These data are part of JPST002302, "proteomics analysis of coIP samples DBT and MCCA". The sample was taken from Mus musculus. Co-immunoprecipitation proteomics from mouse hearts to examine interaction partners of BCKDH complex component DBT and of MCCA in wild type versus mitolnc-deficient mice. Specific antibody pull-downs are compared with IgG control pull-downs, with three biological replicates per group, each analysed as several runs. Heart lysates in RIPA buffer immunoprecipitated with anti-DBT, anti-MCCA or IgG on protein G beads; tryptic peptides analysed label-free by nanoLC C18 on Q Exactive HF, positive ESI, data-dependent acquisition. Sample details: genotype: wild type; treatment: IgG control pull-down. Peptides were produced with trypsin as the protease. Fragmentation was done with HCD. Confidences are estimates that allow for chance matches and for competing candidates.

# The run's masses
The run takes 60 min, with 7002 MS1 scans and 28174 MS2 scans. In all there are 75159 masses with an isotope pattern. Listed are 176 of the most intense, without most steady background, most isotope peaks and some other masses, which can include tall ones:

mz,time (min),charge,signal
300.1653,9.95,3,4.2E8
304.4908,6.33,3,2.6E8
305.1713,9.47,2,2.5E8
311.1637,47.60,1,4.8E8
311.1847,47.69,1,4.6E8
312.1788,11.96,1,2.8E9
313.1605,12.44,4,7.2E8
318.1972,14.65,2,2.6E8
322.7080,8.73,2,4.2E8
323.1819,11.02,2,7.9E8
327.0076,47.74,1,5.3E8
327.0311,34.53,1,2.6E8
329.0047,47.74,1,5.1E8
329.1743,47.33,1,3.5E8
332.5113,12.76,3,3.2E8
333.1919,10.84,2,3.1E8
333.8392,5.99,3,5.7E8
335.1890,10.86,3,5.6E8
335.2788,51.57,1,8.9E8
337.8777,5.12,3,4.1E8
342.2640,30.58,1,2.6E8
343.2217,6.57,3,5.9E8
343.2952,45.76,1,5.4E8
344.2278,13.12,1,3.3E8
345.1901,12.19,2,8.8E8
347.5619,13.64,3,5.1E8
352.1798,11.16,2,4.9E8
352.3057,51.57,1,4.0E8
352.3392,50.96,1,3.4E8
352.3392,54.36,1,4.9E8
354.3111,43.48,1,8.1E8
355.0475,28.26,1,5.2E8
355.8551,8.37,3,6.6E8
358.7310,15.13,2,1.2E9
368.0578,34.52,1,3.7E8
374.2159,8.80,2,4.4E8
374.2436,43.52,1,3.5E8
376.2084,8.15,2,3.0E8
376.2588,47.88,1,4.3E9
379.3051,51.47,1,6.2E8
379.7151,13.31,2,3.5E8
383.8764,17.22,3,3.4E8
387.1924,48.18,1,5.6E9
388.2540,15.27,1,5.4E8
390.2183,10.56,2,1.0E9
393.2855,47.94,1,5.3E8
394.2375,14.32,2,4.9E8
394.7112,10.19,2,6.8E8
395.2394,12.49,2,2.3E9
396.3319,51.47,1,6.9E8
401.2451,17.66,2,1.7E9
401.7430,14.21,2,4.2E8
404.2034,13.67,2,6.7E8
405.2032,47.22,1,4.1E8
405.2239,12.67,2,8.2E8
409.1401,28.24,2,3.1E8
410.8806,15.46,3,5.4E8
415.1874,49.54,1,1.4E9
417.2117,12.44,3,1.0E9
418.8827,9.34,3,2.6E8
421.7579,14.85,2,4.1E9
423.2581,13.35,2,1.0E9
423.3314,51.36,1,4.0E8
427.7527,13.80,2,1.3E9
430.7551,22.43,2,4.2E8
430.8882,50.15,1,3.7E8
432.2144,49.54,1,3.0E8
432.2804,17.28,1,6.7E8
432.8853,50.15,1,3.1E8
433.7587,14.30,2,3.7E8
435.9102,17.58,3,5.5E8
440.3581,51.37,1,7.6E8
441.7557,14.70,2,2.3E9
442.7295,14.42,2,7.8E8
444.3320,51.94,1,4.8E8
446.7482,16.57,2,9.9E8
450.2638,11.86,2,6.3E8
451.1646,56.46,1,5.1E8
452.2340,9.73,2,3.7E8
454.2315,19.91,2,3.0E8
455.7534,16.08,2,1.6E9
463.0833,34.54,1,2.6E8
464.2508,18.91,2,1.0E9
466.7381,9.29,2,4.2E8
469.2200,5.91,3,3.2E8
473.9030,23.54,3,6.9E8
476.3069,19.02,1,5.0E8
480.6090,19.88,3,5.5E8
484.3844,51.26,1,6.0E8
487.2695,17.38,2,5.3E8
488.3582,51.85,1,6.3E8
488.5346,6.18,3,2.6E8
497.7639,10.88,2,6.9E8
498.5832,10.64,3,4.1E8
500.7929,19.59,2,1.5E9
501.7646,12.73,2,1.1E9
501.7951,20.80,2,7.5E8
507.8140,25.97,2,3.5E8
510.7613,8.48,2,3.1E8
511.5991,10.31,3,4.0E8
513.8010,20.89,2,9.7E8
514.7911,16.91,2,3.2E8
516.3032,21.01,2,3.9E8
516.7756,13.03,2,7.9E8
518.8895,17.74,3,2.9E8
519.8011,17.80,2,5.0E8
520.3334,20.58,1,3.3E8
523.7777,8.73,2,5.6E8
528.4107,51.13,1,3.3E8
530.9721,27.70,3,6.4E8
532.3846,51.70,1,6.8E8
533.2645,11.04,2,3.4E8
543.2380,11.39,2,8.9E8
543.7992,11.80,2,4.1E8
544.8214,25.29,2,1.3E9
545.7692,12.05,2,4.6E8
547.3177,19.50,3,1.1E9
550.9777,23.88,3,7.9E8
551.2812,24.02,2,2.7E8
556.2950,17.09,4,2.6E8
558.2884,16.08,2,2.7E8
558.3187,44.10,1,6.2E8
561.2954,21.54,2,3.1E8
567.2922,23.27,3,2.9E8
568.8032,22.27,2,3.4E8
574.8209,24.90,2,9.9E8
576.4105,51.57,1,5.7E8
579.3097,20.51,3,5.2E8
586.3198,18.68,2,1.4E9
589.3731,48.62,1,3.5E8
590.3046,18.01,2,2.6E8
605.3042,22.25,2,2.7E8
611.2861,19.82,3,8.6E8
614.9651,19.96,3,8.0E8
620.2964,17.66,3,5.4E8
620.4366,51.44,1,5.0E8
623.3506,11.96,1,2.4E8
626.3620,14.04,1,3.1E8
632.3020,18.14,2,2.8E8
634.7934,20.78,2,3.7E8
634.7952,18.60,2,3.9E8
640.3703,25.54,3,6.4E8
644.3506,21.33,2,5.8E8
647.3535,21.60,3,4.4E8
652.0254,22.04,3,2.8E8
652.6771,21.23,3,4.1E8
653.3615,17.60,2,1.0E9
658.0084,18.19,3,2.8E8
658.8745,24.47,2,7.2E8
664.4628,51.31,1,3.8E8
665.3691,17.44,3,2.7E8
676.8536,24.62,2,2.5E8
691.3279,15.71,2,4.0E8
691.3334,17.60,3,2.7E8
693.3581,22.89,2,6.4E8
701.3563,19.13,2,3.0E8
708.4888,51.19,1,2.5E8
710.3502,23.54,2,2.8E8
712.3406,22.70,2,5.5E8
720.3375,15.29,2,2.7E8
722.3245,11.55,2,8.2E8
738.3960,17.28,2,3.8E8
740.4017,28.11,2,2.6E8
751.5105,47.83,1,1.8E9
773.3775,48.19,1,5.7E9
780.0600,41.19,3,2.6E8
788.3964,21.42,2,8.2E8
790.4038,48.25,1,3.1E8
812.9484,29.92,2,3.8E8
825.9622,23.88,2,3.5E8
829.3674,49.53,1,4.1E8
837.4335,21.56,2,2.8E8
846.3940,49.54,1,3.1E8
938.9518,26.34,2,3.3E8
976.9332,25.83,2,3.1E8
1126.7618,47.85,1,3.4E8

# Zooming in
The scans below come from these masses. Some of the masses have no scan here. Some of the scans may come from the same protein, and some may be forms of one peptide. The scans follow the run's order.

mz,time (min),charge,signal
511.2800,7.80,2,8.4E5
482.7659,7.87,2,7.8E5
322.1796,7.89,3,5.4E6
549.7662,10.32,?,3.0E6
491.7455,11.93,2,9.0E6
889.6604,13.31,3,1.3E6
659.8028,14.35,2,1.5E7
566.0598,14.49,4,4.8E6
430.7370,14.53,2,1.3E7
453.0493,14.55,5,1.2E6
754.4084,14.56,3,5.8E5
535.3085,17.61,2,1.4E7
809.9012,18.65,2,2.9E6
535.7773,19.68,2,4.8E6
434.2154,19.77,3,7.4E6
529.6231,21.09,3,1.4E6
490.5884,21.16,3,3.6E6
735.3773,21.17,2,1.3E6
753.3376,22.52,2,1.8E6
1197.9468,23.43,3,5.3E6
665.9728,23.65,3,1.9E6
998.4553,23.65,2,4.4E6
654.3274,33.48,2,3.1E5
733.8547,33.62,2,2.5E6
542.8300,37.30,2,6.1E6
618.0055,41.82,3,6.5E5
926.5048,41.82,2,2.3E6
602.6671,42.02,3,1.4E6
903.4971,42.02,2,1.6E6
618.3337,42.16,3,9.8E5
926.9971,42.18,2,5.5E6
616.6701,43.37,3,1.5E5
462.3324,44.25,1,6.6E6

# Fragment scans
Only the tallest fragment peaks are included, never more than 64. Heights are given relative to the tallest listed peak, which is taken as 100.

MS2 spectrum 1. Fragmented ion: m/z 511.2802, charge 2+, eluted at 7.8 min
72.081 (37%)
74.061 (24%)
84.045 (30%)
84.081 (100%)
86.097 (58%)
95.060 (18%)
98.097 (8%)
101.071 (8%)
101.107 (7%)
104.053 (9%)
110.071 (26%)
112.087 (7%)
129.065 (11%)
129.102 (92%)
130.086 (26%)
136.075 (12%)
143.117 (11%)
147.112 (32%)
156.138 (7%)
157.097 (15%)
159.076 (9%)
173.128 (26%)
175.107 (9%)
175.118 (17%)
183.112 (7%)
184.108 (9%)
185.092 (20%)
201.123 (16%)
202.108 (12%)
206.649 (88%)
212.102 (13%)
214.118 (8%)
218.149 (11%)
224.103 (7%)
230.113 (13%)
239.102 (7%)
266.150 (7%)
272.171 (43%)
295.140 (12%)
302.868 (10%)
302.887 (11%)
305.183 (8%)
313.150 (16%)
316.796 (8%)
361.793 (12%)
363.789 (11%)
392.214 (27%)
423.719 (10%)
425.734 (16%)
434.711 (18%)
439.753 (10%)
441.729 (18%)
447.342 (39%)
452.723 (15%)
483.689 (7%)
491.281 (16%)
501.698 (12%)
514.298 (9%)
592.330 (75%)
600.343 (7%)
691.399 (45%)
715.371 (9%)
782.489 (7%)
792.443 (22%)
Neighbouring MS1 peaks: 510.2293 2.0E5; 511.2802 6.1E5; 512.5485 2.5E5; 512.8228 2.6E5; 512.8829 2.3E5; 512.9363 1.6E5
Peak assignments: y1 +K 147.11, y2 +A 218.15, y3 +S 305.18, y4 +S 392.21, y5 +V 491.28, y6 +T 592.33, y7 +V 691.40, y8 +T 792.44, b2 +AG 129.07, b3 +T 230.11, y1-H2O 129.10, y1-NH3 130.09, y2-NH3 201.12, b3-H2O 212.10, b4-H2O 313.15, a2 101.07, imm(V) 72.08, imm(T) 74.06, imm(K-NH3) 84.08, imm(K) 101.11
Candidate peptides:
1. AGTTVTVSSAK [high]

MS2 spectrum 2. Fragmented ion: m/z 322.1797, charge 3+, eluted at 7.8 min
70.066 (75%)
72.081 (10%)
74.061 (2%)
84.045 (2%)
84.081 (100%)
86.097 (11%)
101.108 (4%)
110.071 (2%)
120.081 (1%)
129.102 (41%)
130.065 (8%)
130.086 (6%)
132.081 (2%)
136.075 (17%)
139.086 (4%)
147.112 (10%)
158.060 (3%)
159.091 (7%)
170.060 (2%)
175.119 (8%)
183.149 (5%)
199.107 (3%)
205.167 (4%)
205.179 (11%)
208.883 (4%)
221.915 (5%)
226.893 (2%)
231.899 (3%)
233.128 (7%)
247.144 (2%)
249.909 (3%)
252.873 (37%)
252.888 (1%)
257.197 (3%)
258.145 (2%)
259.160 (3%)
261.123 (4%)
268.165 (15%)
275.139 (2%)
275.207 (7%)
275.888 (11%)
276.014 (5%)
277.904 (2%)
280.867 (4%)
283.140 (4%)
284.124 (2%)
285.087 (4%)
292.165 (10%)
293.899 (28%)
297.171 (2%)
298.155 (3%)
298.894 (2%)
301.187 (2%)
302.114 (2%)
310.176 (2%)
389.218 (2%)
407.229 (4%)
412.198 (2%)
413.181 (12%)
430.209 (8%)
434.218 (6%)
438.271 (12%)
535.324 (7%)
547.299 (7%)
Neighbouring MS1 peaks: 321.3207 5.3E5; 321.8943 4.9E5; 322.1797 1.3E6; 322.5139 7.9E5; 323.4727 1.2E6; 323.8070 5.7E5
Peak assignments: y1 +K 147.11, y1++ 74.06, y2 +K 275.21, y3 +Y 438.27, y4 +P 535.32, y4++ 268.17, b3 +KWD 430.21, y1-H2O 129.10, y1-NH3 130.09, y2-H2O 257.20, b2-H2O 297.17, b2-NH3 298.16, b3-H2O 412.20, b3-NH3 413.18, a1 101.11, int(PYK) 389.22, imm(P) 70.07, imm(K-NH3) 84.08, imm(Y) 136.08, imm(W) 159.09
Candidate peptides:
1. KWDPYKK [fairly high]

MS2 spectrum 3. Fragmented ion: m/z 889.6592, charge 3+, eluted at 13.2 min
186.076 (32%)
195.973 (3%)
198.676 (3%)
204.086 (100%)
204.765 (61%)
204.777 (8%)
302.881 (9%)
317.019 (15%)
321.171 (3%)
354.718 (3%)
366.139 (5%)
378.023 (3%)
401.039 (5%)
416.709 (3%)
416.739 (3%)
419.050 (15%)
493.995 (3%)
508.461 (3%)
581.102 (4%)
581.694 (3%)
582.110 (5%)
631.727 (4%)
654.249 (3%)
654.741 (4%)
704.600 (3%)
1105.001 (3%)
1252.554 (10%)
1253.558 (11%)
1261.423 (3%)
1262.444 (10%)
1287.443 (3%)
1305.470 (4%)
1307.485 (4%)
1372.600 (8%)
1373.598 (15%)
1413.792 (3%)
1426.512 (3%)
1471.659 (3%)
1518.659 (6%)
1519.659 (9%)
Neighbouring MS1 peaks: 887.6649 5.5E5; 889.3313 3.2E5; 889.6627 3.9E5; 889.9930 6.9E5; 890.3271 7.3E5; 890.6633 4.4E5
Peak assignments: no assignments
Candidate peptides: unidentified

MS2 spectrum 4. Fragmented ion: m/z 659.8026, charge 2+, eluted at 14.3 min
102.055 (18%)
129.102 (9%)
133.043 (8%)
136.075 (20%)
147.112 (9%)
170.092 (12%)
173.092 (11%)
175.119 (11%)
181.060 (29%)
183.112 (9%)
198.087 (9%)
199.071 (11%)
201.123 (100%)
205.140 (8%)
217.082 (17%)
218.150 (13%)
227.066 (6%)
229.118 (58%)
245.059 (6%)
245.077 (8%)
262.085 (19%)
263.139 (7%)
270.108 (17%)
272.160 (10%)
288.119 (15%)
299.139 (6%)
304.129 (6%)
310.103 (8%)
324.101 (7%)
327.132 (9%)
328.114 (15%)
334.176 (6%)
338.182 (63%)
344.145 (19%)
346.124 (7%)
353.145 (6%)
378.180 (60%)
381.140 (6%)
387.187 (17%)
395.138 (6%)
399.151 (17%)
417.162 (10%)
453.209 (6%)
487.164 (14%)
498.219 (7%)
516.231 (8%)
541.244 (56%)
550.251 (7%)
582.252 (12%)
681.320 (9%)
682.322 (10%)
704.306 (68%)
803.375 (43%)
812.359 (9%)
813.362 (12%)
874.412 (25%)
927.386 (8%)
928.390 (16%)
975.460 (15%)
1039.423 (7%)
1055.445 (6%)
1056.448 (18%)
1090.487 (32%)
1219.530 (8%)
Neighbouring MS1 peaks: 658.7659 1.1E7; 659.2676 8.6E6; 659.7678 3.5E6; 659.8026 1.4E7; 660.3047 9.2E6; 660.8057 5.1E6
Peak assignments: y1 +K 147.11, y7 874.41, b2 +EN[+0.9840] 245.08, b3 +T 346.12, b5 +VH 582.25, b6 +V 681.32, y1-H2O 129.10, b2-H2O 227.07, b3-H2O 328.11, a1 102.06, a2 217.08
Candidate peptides:
1. EN[+0.9840]TVHVDNFDK [medium]

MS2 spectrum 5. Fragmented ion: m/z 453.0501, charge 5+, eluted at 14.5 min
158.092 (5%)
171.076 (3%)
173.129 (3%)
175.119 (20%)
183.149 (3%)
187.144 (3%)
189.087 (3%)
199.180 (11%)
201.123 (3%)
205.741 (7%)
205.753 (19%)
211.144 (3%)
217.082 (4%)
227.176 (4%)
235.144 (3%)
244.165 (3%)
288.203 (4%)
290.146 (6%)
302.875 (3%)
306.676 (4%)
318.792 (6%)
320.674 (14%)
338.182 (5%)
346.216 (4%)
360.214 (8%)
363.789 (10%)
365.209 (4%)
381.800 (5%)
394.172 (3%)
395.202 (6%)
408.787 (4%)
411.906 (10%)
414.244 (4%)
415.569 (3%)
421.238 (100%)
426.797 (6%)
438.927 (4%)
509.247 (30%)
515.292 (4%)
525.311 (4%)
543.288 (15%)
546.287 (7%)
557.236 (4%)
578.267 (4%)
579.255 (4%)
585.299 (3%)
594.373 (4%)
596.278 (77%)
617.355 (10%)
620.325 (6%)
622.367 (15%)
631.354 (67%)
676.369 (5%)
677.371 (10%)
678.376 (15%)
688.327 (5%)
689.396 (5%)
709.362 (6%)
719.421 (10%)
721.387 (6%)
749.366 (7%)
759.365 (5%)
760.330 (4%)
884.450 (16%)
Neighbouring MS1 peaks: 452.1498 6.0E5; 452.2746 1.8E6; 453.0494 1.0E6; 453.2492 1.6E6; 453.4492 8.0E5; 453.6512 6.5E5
Peak assignments: y1 +R 175.12, y2 +Y 338.18, y3 +G 395.20, y5 +GG 509.25, y6 +S 596.28, y7 +I 709.36, b3 +RKE 414.24, b4 +E 543.29, b5++ +P 320.67, b9+++ 365.21, b11++ +PA 631.35, b11+++ 421.24, y1-NH3 158.09, y6-H2O 578.27, y6-NH3 579.26, a4 515.29, int(SL-CO) 173.13, int(PI-CO) 183.15, int(SL) 201.12, int(PI) 211.14, int(PSLRPA) 622.37
Candidate peptides:
1. RKEEPPSLRPAPPPISGGGYR [high]

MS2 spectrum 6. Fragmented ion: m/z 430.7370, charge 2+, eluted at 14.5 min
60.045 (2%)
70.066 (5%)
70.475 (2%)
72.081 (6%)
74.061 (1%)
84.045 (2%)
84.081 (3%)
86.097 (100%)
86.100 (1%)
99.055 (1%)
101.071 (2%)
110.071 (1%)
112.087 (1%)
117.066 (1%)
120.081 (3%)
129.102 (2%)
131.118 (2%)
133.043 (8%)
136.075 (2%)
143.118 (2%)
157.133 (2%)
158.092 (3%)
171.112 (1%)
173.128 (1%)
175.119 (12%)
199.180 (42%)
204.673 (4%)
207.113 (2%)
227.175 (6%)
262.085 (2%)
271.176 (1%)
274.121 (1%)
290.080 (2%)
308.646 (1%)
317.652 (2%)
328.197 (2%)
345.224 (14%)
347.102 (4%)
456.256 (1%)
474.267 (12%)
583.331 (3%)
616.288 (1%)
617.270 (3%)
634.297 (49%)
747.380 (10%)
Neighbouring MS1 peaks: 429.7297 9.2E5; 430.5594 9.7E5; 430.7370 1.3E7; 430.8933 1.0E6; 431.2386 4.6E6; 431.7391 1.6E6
Peak assignments: y1 +R 175.12, y3 +LG 345.22, y4 +Q[+0.9840] 474.27, y5 +C[+57.0215] 634.30, y5++ 317.65, y6 +L 747.38, b2 +LL 227.18, y1-NH3 158.09, y3-NH3 328.20, y4-H2O 456.26, y5-NH3 617.27, a2 199.18, int(LG-CO) 143.12, int(LG) 171.11, int(C[+57.0215]Q[+0.9840]-CO) 262.09, int(LC[+57.0215]) 274.12, int(C[+57.0215]Q[+0.9840]) 290.08, imm(L/I) 86.10, imm(R-NH3) 112.09, imm(C(cam)) 133.04
Candidate peptides:
1. LLC[+57.0215]Q[+0.9840]LGR [low]
2. LLC[+57.0215]LQ[+0.9840]GR [very low]
The order of two neighbouring residues is in doubt.

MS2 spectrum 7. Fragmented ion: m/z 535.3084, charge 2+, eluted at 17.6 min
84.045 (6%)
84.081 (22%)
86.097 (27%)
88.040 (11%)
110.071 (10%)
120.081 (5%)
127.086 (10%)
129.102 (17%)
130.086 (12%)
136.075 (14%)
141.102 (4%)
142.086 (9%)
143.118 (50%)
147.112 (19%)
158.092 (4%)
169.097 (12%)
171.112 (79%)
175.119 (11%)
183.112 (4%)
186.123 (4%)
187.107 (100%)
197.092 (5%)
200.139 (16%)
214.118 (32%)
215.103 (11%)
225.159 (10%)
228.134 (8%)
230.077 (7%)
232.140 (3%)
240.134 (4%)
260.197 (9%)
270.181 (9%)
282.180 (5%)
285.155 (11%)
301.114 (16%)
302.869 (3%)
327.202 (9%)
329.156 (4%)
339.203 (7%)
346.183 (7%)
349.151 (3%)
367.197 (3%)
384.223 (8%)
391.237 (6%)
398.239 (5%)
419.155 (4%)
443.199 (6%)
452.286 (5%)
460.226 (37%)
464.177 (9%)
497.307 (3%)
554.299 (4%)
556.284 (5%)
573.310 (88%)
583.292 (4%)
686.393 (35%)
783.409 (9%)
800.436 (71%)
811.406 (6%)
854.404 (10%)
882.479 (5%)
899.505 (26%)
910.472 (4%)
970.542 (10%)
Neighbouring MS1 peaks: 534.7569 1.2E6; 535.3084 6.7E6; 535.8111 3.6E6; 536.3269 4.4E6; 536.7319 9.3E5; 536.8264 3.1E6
Peak assignments: y1 +R 175.12, y2 +G 232.14, y3 +N 346.18, y4 +N 460.23, y5 +L 573.31, y6 +I 686.39, y7 +N 800.44, y8 +V 899.51, y9 +A 970.54, b2 +VA 171.11, b3 +V 270.18, b4 +N 384.22, b5 +I 497.31, y1-NH3 158.09, y3-NH3 329.16, y4-NH3 443.20, y5-NH3 556.28, y7-NH3 783.41, y8-NH3 882.48, b4-NH3 367.20, a2 143.12, int(VN-CO) 186.12, int(NI-CO) 200.14, int(VN) 214.12, int(NI) 228.13, int(AVN) 285.16, int(VNI) 327.20, int(AVNI) 398.24, imm(L/I) 86.10
Candidate peptides:
1. VAVNILNNGR [high]

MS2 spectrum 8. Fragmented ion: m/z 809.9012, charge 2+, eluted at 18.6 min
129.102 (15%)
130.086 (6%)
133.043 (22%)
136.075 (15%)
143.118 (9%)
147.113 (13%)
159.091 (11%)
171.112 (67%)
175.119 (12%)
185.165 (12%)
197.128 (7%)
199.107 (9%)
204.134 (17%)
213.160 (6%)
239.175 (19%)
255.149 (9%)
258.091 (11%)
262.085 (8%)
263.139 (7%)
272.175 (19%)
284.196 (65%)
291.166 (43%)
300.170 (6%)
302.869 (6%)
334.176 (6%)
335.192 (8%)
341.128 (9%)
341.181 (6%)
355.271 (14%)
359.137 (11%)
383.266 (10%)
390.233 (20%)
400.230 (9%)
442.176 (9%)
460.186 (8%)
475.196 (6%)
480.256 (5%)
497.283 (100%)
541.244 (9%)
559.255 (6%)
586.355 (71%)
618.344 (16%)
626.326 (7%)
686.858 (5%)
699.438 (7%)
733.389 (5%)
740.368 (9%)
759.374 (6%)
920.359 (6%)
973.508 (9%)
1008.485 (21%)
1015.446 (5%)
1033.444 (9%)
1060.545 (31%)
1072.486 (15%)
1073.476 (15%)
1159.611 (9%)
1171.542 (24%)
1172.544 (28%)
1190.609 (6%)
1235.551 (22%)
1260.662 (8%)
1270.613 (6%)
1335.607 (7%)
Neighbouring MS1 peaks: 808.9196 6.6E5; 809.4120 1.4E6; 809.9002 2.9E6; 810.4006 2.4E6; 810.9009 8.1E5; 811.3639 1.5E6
Peak assignments: y1 +K 147.11, y2 +G 204.13, y3 +S 291.17, y4 +V 390.23, y6 +PV 586.36, y7 +I 699.44, y9 +C[+57.0215]N 973.51, y10 +S 1060.55, y11 +V 1159.61, y12 +T 1260.66, y14++ +PC[+57.0215] 759.37, b2 +TP 199.11, b3 +C[+57.0215] 359.14, b4 +T 460.19, b5 +V 559.26, b8 +SC[+57.0215]N 920.36, b9 +I 1033.44, y1-H2O 129.10, y1-NH3 130.09, b3-H2O 341.13, b4-H2O 442.18, b5-H2O 541.24, a2 171.11, int(SC[+57.0215]NI) 475.20, imm(C(cam)) 133.04
Candidate peptides:
1. TPC[+57.0215]TVSC[+57.0215]NIPVVSGK [high]
Further peaks fit a co-eluting peptide: VALVYGQM[+15.9949]NEPPGAR, charge 2, m/z 809.41; its peaks: y1 175.12, b3 284.20, b4 383.27, y4 400.23, y5 497.28, y6 626.33, y7 740.37, y10 1072.49, y11 1235.55

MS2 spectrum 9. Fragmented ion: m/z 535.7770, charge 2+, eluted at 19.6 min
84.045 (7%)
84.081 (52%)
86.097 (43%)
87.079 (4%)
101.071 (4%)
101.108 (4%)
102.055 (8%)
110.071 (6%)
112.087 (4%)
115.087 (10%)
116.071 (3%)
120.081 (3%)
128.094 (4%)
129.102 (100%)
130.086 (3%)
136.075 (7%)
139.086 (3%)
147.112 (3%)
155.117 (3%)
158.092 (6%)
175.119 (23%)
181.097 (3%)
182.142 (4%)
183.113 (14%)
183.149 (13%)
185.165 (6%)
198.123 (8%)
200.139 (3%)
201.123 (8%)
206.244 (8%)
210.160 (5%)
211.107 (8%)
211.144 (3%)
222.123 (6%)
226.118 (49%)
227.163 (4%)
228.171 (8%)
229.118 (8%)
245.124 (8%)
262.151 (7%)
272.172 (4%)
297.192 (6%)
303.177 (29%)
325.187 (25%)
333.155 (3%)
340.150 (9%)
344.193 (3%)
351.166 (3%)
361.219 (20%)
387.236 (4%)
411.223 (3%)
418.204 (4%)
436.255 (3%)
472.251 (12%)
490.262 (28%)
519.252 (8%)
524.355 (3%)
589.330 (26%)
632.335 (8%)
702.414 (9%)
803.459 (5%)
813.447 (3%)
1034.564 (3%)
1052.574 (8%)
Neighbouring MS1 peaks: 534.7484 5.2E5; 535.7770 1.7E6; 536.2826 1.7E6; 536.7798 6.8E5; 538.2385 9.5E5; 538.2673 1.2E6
Peak assignments: no assignments
Candidate peptides: no confident match

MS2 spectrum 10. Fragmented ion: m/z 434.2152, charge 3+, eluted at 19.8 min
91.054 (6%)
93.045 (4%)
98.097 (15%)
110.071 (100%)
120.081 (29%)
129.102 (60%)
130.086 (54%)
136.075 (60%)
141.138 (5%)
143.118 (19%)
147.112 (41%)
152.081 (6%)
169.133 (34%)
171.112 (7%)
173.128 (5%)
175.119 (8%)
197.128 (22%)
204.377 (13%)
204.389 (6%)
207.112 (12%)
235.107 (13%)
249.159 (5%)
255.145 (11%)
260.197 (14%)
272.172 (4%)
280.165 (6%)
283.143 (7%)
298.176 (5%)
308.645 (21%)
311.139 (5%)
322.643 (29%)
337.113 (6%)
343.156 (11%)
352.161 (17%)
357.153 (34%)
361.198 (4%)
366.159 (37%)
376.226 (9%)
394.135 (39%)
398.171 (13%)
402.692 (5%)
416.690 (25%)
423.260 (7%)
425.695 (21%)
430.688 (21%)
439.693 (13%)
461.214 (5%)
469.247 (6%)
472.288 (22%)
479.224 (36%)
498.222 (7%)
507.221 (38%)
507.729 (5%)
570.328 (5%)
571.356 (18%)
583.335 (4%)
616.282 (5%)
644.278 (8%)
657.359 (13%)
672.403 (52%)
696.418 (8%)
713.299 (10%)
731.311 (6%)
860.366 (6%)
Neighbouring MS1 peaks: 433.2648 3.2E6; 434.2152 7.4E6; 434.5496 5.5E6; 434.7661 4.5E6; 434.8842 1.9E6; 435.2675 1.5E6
Peak assignments: y1 +K 147.11, y2 +L 260.20, y3 +Y 423.26, y4 +F 570.33, y1-H2O 129.10, y1-NH3 130.09, imm(F) 120.08, imm(Y) 136.08
Candidate peptides:
1. QFEPNDFYLK [fairly high]

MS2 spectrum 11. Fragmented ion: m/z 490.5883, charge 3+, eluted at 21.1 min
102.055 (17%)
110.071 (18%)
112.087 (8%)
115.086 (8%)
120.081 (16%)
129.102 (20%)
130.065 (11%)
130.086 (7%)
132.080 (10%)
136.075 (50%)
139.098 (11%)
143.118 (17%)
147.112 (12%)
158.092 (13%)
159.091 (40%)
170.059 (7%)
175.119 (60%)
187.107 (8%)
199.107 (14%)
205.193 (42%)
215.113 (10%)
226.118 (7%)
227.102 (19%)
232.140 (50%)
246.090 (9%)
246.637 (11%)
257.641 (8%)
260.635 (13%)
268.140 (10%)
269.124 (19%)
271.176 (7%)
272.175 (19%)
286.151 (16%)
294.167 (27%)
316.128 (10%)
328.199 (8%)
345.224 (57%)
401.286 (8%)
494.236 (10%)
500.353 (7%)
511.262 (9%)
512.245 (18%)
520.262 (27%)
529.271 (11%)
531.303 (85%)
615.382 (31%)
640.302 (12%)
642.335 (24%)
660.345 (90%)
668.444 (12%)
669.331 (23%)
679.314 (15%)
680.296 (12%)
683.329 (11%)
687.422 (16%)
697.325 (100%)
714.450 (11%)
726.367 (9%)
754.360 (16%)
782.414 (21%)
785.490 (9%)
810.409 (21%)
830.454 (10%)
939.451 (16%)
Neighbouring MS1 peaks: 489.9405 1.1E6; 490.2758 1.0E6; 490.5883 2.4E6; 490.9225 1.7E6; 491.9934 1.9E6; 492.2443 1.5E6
Peak assignments: y1 +R 175.12, y2 +G 232.14, y3 +I 345.22, y4 +W 531.30, y5 +E 660.35, y7 +GL 830.45, b2 +Q[+0.9840]R 286.15, b4 +PE 512.25, b5 +Q 640.30, b6 +G 697.33, b7 +L 810.41, b8 +E 939.45, y1-NH3 158.09, y2-NH3 215.11, y3-NH3 328.20, y4-NH3++ 257.64, y5-H2O 642.34, b2-H2O 268.14, b2-NH3 269.12, b4-H2O 494.24, b6-H2O 679.31, b6-NH3 680.30, a1 102.06, a6 669.33, a7 782.41, int(PE-CO) 199.11, int(PE) 227.10, int(EW) 316.13, int(RPEQ) 511.26, imm(R-NH3) 112.09, imm(W) 159.09
Candidate peptides:
1. Q[+0.9840]RPEQGLEWIGR [fairly high]

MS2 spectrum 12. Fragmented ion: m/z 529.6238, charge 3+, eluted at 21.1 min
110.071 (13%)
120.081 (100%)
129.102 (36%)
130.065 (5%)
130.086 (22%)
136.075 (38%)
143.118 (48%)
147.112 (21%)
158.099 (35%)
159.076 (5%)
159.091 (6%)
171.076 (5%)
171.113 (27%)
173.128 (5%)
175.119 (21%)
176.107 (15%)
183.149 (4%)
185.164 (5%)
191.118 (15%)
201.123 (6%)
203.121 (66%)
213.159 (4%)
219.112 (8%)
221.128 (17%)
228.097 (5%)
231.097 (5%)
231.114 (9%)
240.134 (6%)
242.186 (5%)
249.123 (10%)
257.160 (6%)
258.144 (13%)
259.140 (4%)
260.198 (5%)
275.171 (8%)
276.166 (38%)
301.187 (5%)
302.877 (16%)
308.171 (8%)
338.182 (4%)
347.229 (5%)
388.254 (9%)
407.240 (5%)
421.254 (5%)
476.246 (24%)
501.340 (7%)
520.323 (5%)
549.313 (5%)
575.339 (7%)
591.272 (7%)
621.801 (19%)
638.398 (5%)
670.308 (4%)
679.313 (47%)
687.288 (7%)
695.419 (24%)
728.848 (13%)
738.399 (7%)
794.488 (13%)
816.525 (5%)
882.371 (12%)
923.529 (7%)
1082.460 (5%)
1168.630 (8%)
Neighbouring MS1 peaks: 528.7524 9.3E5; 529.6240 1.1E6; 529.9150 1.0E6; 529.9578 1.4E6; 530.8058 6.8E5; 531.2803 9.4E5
Peak assignments: y1 +K 147.11, y2 +Q 275.17, y3 +I 388.25, y4 +L 501.34, y5 +H 638.40, y6 +G 695.42, y7 +V 794.49, y8 +E 923.53, y11 +GST 1168.63, b2 +VA 171.11, b5 +FTG 476.25, y1-H2O 129.10, y1-NH3 130.09, y2-H2O 257.16, y2-NH3 258.14, a2 143.12, int(GHL) 308.17, int(VGHL) 407.24, int(GHLI) 421.25, imm(H) 110.07, imm(F) 120.08
Candidate peptides:
1. VAFTGSTEVGHLIQK [high]

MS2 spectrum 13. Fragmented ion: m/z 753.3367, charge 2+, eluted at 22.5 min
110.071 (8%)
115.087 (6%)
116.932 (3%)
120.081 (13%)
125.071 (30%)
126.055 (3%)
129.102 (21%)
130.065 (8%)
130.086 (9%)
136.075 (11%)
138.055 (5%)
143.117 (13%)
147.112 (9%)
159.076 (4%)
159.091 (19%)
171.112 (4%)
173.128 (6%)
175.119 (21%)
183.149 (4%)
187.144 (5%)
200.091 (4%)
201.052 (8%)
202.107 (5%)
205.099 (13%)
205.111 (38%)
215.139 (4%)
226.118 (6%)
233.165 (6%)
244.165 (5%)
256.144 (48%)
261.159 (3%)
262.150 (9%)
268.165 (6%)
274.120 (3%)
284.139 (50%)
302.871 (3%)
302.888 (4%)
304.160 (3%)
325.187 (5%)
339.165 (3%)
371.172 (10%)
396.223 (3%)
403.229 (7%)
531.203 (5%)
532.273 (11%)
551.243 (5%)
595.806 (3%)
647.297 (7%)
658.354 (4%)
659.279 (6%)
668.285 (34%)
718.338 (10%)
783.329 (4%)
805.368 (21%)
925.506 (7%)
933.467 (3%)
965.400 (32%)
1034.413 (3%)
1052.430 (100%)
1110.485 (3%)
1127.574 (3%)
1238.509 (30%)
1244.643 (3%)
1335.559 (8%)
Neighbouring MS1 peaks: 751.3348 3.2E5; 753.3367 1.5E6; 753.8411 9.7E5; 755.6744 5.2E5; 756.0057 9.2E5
Peak assignments: y1 +R 175.12, y2 +Q[+0.9840] 304.16, y3 +V 403.23, y4 +E 532.27, y5 +D 647.30, y6 +A 718.34, y7 +S 805.37, y8 +C[+57.0215] 965.40, y9 +S 1052.43, y10 +W 1238.51, y11 +P 1335.56, y11++ 668.29, b2 +GL 171.11, b3 +P 268.17, y9-H2O 1034.41, y11-H2O++ 659.28, a2 143.12, int(SA) 159.08, int(PW-CO) 256.14, int(WS) 274.12, int(PW) 284.14, int(PWS) 371.17, int(PWSC[+57.0215]) 531.20, imm(W) 159.09
Candidate peptides:
1. GLPWSC[+57.0215]SADEVQ[+0.9840]R [high]

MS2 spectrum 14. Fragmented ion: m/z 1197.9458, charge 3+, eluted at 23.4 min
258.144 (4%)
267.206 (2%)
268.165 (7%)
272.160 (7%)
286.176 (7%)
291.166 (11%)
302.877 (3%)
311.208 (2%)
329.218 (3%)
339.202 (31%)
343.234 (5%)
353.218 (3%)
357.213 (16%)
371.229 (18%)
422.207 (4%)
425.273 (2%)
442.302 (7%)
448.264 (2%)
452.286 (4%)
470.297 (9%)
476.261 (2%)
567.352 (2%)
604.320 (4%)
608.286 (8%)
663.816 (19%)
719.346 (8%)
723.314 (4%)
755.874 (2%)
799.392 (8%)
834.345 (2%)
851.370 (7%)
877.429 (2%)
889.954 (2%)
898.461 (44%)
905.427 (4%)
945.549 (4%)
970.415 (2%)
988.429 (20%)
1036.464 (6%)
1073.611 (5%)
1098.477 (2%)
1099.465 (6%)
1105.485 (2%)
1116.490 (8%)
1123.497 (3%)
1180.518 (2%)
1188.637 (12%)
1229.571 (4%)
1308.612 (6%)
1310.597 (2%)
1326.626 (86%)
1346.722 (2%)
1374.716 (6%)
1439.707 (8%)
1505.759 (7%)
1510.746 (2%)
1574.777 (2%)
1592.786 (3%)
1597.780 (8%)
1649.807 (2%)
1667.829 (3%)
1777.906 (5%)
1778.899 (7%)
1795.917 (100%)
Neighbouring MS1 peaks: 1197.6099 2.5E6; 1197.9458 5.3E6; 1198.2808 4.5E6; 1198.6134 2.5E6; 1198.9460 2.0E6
Peak assignments: no assignments
Candidate peptides: no reliable match

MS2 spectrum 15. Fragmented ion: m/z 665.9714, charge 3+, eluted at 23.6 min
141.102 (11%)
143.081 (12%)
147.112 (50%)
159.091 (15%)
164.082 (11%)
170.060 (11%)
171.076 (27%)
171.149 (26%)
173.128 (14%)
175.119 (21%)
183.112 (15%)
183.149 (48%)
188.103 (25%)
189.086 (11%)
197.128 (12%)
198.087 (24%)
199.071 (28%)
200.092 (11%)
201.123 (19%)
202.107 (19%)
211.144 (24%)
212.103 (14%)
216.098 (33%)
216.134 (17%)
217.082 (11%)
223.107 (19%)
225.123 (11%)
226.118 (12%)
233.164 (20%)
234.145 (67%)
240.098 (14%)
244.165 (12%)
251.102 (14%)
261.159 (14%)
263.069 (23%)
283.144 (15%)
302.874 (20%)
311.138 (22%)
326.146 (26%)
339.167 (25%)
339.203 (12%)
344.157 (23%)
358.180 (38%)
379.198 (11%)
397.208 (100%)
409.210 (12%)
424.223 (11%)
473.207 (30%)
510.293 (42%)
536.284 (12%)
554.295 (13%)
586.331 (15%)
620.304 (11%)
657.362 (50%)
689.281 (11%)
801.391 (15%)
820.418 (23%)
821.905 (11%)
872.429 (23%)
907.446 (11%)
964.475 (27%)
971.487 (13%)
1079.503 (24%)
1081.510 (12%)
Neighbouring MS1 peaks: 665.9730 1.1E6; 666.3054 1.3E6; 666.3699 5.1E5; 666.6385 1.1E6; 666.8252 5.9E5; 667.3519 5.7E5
Peak assignments: y1 +K 147.11, y2 +S 234.15, y3 +Y 397.21, y4 +I 510.29, y5 +F 657.36, y6 +Y 820.42, y7 +S 907.45, y8 +G 964.48, y9 +D 1079.50, b2 +NT 216.10, b3 +Q 344.16, b5 +PI 554.30, y2-H2O 216.13, y3-H2O 379.20, b2-H2O 198.09, b2-NH3 199.07, b3-H2O 326.15, b5-H2O 536.28, a2 188.10, int(PI-CO) 183.15, int(DT-CO) 189.09, int(PI) 211.14, int(DT) 217.08, int(SY-CO) 223.11, int(QP) 226.12, int(FI-CO) 233.16, int(SY) 251.10, int(FI) 261.16, int(M[+15.9949]D) 263.07, int(YF-CO) 283.14, int(YF) 311.14, int(QPI) 339.20, int(PIM[+15.9949]) 358.18, int(YFI) 424.22, int(PIM[+15.9949]D) 473.21, int(PIM[+15.9949]DTD) 689.28
Candidate peptides:
1. NTQPIM[+15.9949]DTDGSYFIYSK [high]

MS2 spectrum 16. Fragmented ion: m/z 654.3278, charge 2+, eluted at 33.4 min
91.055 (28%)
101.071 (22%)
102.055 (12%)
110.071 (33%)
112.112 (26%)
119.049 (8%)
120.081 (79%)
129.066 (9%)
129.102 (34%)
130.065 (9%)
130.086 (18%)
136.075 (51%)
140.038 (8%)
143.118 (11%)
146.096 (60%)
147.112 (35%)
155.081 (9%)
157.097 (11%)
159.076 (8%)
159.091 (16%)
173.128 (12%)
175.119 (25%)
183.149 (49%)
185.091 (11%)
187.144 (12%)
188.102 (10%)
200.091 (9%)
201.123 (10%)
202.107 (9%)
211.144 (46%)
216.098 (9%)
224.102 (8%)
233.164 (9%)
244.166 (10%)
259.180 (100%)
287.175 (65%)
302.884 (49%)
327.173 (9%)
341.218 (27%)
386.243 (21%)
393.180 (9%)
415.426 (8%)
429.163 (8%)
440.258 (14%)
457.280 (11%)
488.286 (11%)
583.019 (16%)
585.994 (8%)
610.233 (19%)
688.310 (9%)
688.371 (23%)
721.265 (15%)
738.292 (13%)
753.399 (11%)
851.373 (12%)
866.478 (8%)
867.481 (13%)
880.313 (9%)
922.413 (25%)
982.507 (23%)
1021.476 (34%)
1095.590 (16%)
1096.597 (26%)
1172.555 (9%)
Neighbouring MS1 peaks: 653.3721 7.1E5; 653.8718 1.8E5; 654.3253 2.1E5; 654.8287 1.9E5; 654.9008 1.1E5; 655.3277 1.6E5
Peak assignments: y1 +K 147.11, y3 +MD 393.18, y5 +GC[+57.0215] 610.23, y6 +Q 738.29, y7 +L 851.37, y8 +A 922.41, y9 +V 1021.48, b2 +[+26.0157]-LF 287.18, b3 +V 386.24, b4 +A 457.28, y1-H2O 129.10, y1-NH3 130.09, y6-NH3 721.27, a1 112.11, a2 259.18, imm(Q) 101.07, imm(F) 120.08
Candidate peptides:
1. [+26.0157]-LFVALQGC[+57.0215]MDK [fairly high]

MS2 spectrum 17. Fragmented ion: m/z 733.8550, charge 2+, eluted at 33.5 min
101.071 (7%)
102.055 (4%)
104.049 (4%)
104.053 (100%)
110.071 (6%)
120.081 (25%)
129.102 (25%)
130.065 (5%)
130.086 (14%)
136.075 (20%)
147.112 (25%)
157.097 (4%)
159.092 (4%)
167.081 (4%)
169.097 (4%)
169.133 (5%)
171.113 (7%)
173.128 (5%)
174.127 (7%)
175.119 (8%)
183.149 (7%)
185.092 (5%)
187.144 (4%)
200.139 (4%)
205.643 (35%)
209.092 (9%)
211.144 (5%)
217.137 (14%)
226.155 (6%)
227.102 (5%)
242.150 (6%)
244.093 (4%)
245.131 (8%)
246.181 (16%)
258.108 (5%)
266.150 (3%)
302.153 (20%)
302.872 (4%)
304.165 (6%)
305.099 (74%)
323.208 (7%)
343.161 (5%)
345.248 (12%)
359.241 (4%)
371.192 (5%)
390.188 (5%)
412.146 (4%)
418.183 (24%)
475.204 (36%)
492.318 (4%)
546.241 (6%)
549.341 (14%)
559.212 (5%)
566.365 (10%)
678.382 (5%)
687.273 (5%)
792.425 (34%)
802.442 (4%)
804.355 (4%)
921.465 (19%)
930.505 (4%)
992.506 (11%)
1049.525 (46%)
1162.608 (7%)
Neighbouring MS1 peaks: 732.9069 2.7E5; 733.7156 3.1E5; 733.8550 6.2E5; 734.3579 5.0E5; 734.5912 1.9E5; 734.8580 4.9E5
Peak assignments: y1 +K 147.11, y2 +V 246.18, y3 +V 345.25, y4 +F 492.32, y5 +G 549.34, y6 +E 678.38, y8 +GG 792.43, y9 +E 921.47, y10 +A 992.51, y11 +G 1049.53, y12 +L 1162.61, b2 +[+42.0106]-MM 305.10, b3 +L 418.18, b4 +G 475.20, b5 +A 546.24, y1-H2O 129.10, y1-NH3 130.09, a3 390.19, int(LG) 171.11, int(ML-CO) 217.14, int(LGA) 242.15, int(EGG) 244.09, int(ML) 245.13, int(GAE) 258.11, int(MLG) 302.15, int(GFV) 304.17, int(LGAE) 371.19, imm(E) 102.06, imm(M) 104.05, imm(F) 120.08
Candidate peptides:
1. [+42.0106]-MMLGAEGGEGFVVK [high]

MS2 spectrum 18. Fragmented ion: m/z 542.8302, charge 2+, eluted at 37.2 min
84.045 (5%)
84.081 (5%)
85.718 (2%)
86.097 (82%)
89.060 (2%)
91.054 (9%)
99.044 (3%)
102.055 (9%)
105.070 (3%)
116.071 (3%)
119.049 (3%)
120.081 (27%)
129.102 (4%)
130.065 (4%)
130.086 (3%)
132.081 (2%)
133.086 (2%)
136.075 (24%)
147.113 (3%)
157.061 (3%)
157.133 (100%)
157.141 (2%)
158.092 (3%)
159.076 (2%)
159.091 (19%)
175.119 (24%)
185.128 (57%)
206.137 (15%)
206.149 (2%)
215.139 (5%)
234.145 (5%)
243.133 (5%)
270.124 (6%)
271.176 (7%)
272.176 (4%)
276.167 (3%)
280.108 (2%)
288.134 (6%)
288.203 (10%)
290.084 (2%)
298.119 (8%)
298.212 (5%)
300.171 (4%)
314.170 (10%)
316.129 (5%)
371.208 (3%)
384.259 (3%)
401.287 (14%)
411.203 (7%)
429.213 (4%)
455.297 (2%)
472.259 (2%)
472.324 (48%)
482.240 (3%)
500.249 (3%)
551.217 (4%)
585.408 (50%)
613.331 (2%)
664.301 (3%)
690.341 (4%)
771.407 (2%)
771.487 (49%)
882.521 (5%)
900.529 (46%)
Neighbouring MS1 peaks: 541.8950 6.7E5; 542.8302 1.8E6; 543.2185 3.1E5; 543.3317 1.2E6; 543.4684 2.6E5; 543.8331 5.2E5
Peak assignments: y1 +R 175.12, y2 +I 288.20, y3 +L 401.29, y4 +A 472.32, y5 +L 585.41, y6 +W 771.49, y7 +E 900.53, b2 +AL 185.13, b3 +E 314.17, b4 +W 500.25, b5 +L 613.33, y1-NH3 158.09, y2-NH3 271.18, y3-NH3 384.26, y4-NH3 455.30, y7-H2O 882.52, b4-H2O 482.24, a2 157.13, int(LE-CO) 215.14, int(LE) 243.13, int(WL-CO) 272.18, int(EW-CO) 288.13, int(EW-H2O) 298.12, int(LAL) 298.21, int(WL) 300.17, int(EW) 316.13, int(WLA) 371.21, int(LEW-H2O) 411.20, int(LEW) 429.21, imm(E-H2O) 84.05, imm(L/I) 86.10, imm(E) 102.06, imm(W) 159.09
Candidate peptides:
1. ALEWLALIR [high]

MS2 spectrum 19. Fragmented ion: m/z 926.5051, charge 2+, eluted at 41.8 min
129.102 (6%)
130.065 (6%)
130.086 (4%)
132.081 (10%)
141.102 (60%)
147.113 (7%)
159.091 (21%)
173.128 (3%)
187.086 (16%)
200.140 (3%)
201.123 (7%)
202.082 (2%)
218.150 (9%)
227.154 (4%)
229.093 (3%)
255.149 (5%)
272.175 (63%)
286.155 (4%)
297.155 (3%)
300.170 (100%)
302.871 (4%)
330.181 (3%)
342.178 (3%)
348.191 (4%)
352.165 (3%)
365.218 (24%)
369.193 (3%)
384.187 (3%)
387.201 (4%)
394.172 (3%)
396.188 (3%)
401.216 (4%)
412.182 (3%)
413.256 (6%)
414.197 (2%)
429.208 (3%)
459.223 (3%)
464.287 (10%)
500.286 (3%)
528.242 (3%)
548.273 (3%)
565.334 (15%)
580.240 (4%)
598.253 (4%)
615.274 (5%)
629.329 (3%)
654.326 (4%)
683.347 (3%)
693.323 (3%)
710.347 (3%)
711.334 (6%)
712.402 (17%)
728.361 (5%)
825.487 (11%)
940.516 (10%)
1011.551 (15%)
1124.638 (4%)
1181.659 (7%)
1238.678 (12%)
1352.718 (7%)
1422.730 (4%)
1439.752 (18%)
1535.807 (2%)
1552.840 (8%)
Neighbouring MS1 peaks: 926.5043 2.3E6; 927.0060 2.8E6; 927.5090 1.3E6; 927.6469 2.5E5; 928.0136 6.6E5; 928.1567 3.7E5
Peak assignments: y1 +K 147.11, y2 +A 218.15, y3 +F 365.22, y4 +V 464.29, y5 +T 565.33, y6 +F 712.40, y7 +I 825.49, y8 +D 940.52, y9 +A 1011.55, y10 +L 1124.64, y11 +G 1181.66, y12 +G 1238.68, y13 +N 1352.72, y14 +S 1439.75, y15 +I 1552.84, b2 +IW 300.17, b3 +I 413.26, b4 +S 500.29, y1-H2O 129.10, y1-NH3 130.09, y2-H2O 200.14, y2-NH3 201.12, y3-NH3 348.19, y14-NH3 1422.73, y15-NH3 1535.81, b6-NH3 654.33, a2 272.18, int(SN) 202.08, int(NGG) 229.09, int(NGGL) 342.18, int(WIS-H2O) 369.19, int(WIS) 387.20, imm(W) 159.09
Candidate peptides:
1. IWISNGGLADIFTVFAK [high]

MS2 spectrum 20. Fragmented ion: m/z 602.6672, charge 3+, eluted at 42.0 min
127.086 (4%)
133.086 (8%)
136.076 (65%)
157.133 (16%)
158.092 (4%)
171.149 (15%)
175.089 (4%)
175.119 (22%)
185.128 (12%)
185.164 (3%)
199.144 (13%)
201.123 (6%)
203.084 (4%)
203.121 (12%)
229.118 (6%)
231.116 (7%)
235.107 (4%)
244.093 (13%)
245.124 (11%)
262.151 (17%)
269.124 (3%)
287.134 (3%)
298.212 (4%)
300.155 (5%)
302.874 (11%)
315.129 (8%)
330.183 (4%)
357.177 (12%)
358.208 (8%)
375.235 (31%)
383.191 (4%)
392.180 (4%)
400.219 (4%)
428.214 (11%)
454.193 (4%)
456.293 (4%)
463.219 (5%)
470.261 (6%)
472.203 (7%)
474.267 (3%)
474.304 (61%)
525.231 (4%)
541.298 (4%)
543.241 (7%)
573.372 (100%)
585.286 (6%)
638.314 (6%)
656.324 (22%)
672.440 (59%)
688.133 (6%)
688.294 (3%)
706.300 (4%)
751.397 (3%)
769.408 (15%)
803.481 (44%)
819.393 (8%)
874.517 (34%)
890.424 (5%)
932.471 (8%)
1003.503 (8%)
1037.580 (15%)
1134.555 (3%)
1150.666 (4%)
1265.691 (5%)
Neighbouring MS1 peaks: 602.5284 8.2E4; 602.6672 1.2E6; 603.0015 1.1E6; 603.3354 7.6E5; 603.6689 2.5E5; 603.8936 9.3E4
Peak assignments: y1 +R 175.12, y2 +S 262.15, y3 +L 375.24, y4 +V 474.30, y5 +V 573.37, y6 +V 672.44, y7 +M 803.48, y8 +A 874.52, y9 +Y 1037.58, y10 +L 1150.67, y11 +D 1265.69, b2 +LA 185.13, b3 +D 300.16, b4 +G 357.18, b5 +A 428.21, b6 +I 541.30, b7 +D 656.32, b8 +L 769.41, b9 +Y 932.47, b10 +A 1003.50, b11 +M 1134.56, y1-NH3 158.09, y2-NH3 245.12, y3-NH3 358.21, y4-H2O 456.29, b7-H2O 638.31, b8-H2O 751.40, a2 157.13, a5 400.22, int(VV-CO) 171.15, int(AM-CO) 175.09, int(VV) 199.14, int(LS) 201.12, int(AM) 203.08, int(MV-CO) 203.12, int(ID) 229.12, int(MV) 231.12, int(YA) 235.11, int(ADG) 244.09, int(VVV) 298.21, int(ADGA) 315.13, int(MVV) 330.18, int(DLY) 392.18, int(DLYA) 463.22, imm(Y) 136.08
Candidate peptides:
1. LADGAIDLYAMVVVLSR [high]

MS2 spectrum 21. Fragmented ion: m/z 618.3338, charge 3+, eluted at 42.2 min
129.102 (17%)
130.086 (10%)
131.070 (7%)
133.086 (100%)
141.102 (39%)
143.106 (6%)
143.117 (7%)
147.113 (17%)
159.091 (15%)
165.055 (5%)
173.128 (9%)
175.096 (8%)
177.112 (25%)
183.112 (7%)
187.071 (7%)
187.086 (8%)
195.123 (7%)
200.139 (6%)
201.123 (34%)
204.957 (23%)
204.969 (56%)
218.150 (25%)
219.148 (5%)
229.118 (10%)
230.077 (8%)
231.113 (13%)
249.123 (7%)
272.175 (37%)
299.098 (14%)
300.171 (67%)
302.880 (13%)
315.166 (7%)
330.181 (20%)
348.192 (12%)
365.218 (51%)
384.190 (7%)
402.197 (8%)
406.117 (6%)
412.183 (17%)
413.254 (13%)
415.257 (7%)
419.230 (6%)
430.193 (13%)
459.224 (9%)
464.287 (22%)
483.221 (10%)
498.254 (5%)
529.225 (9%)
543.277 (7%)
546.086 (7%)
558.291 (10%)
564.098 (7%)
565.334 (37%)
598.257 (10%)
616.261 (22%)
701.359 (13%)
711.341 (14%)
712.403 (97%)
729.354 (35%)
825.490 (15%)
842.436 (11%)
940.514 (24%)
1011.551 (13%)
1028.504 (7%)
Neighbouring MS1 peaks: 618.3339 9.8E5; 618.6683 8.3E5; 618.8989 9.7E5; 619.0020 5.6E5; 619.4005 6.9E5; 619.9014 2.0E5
Against scan 19, this peptide measures about 0.98 Da heavier. The peaks in common include scan 19's y2, y3, y4, y5, y6, y7, y8 and y9.
Peak assignments: y1 +K 147.11, y2 +A 218.15, y3 +F 365.22, y3++ 183.11, y4 +V 464.29, y5 +T 565.33, y6 +F 712.40, y7 +I 825.49, y8 +D 940.51, y9 +A 1011.55, b2 +IW 300.17, b3 +I 413.25, b7 729.35, b8 +L 842.44, b10 +AD 1028.50, y1-H2O 129.10, y1-NH3 130.09, y2-H2O 200.14, y2-NH3 201.12, y3-NH3 348.19, b7-H2O 711.34, a2 272.18, a7 701.36, int(AD) 187.07, int(DI) 229.12, int(N[+0.9840]GG) 230.08, int(FT-H2O) 231.11, int(FT) 249.12, int(TVFA) 419.23, imm(W) 159.09
Candidate peptides:
1. IWISN[+0.9840]GGLADIFTVFAK [fairly high]

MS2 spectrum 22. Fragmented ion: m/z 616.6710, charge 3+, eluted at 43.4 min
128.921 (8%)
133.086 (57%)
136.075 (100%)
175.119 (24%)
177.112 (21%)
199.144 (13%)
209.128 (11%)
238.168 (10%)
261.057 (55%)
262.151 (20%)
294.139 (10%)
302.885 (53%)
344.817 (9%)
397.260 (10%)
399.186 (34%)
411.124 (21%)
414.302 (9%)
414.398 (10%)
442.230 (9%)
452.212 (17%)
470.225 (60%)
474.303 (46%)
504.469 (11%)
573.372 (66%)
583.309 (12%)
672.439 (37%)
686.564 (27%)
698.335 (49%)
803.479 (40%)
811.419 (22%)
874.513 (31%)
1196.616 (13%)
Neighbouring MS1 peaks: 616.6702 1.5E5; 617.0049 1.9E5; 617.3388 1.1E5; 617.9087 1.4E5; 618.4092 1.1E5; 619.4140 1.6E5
Relative to scan 20, this peptide measures about 42.01 Da heavier. The peaks in common include that scan's y1, y2, y4, y5, y6, y7 and y8. Moved by the same mass: that scan's b4 to 399.19, b5 to 470.23, b6 to 583.31, b7 to 698.34, b8 to 811.42.
Peak assignments: y1 +R 175.12, y2 +S 262.15, y4 +VL 474.30, y5 +V 573.37, y6 +V 672.44, y7 +M 803.48, y8 +A 874.51, b4 399.19, b5 +A 470.23, b6 +I 583.31, b7 +D 698.34, b8 +L 811.42, b2-H2O 209.13, b5-H2O 452.21, a2 199.14, a5 442.23, imm(Y) 136.08
Candidate peptides:
1. [+42.0106]-LADGAIDLYAMVVVLSR [fairly high]

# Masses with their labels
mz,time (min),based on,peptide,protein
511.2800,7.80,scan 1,AGTTVTVSSAK,a variant or close relative of MAb 31C6 heavy chain (A0A0B6VMB2)
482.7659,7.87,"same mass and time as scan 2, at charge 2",KWDPYKK,Fgb
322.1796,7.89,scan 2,KWDPYKK,Fgb
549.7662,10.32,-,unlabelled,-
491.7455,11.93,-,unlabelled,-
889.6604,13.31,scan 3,unlabelled,-
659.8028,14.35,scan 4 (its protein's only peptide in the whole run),EN[+0.9840]TVHVDNFDK (uncertain),"Col6a5, if the peptide is right (rests on one peptide)"
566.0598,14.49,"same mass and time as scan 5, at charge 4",RKEEPPSLRPAPPPISGGGYR,Fgb
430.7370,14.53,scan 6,LLC[+57.0215]Q[+0.9840]LGR (uncertain),-
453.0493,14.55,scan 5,RKEEPPSLRPAPPPISGGGYR,Fgb
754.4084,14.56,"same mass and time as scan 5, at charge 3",RKEEPPSLRPAPPPISGGGYR,Fgb
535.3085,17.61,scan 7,VAVNILNNGR,Acadvl
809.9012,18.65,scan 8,TPC[+57.0215]TVSC[+57.0215]NIPVVSGK,Fgb
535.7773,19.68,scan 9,unlabelled,-
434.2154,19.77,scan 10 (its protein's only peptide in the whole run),QFEPNDFYLK,Adnp (rests on one peptide)
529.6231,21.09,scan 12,VAFTGSTEVGHLIQK,Aldh1b1
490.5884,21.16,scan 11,Q[+0.9840]RPEQGLEWIGR,VDJ complex (A0NA69)
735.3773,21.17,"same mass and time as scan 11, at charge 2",Q[+0.9840]RPEQGLEWIGR,VDJ complex (A0NA69)
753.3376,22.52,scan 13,GLPWSC[+57.0215]SADEVQ[+0.9840]R,Hnrnph1
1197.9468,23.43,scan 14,unlabelled,-
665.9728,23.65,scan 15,NTQPIM[+15.9949]DTDGSYFIYSK,a variant or close relative of MAb 31C6 heavy chain (A0A0B6VMB2)
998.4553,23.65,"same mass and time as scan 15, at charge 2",NTQPIM[+15.9949]DTDGSYFIYSK,a variant or close relative of MAb 31C6 heavy chain (A0A0B6VMB2)
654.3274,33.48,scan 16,[+26.0157]-LFVALQGC[+57.0215]MDK,Acadvl
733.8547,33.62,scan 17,[+42.0106]-MMLGAEGGEGFVVK,Hnrnph1
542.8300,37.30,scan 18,ALEWLALIR,a variant or close relative of Igh
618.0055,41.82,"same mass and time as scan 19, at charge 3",IWISNGGLADIFTVFAK,Acadvl
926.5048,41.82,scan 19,IWISNGGLADIFTVFAK,Acadvl
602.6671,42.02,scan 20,LADGAIDLYAMVVVLSR,Acadvl
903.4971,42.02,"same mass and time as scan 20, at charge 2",LADGAIDLYAMVVVLSR,Acadvl
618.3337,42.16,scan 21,IWISN[+0.9840]GGLADIFTVFAK,Acadvl
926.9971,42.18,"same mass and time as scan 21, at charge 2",IWISN[+0.9840]GGLADIFTVFAK,Acadvl
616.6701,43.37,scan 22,[+42.0106]-LADGAIDLYAMVVVLSR,Acadvl
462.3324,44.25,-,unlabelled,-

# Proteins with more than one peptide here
- Scans 1 and 15: 2 peptides of MAb 31C6 heavy chain (HC, A0A0B6VMB2) or of its close relatives.
- Scans 2, 5 and 8: 3 peptides of Fibrinogen beta chain (Fgb, Q8K0E8). These scans cover residues 42-62, 215-229 and 285-291 of its 481 residues.
- Scans 7, 16, 19, 20, 21 and 22: 4 peptides of Very long-chain specific acyl-CoA dehydrogenase, mitochondrial (Acadvl, P50544). These scans cover residues 249-265, 333-342, 471-481 and 569-585 of its 656 residues.
- Scans 13 and 17: 2 peptides of Heterogeneous nuclear ribonucleoprotein H (Hnrnph1, O35737). These scans cover residues 1-14 and 17-29 of its 449 residues.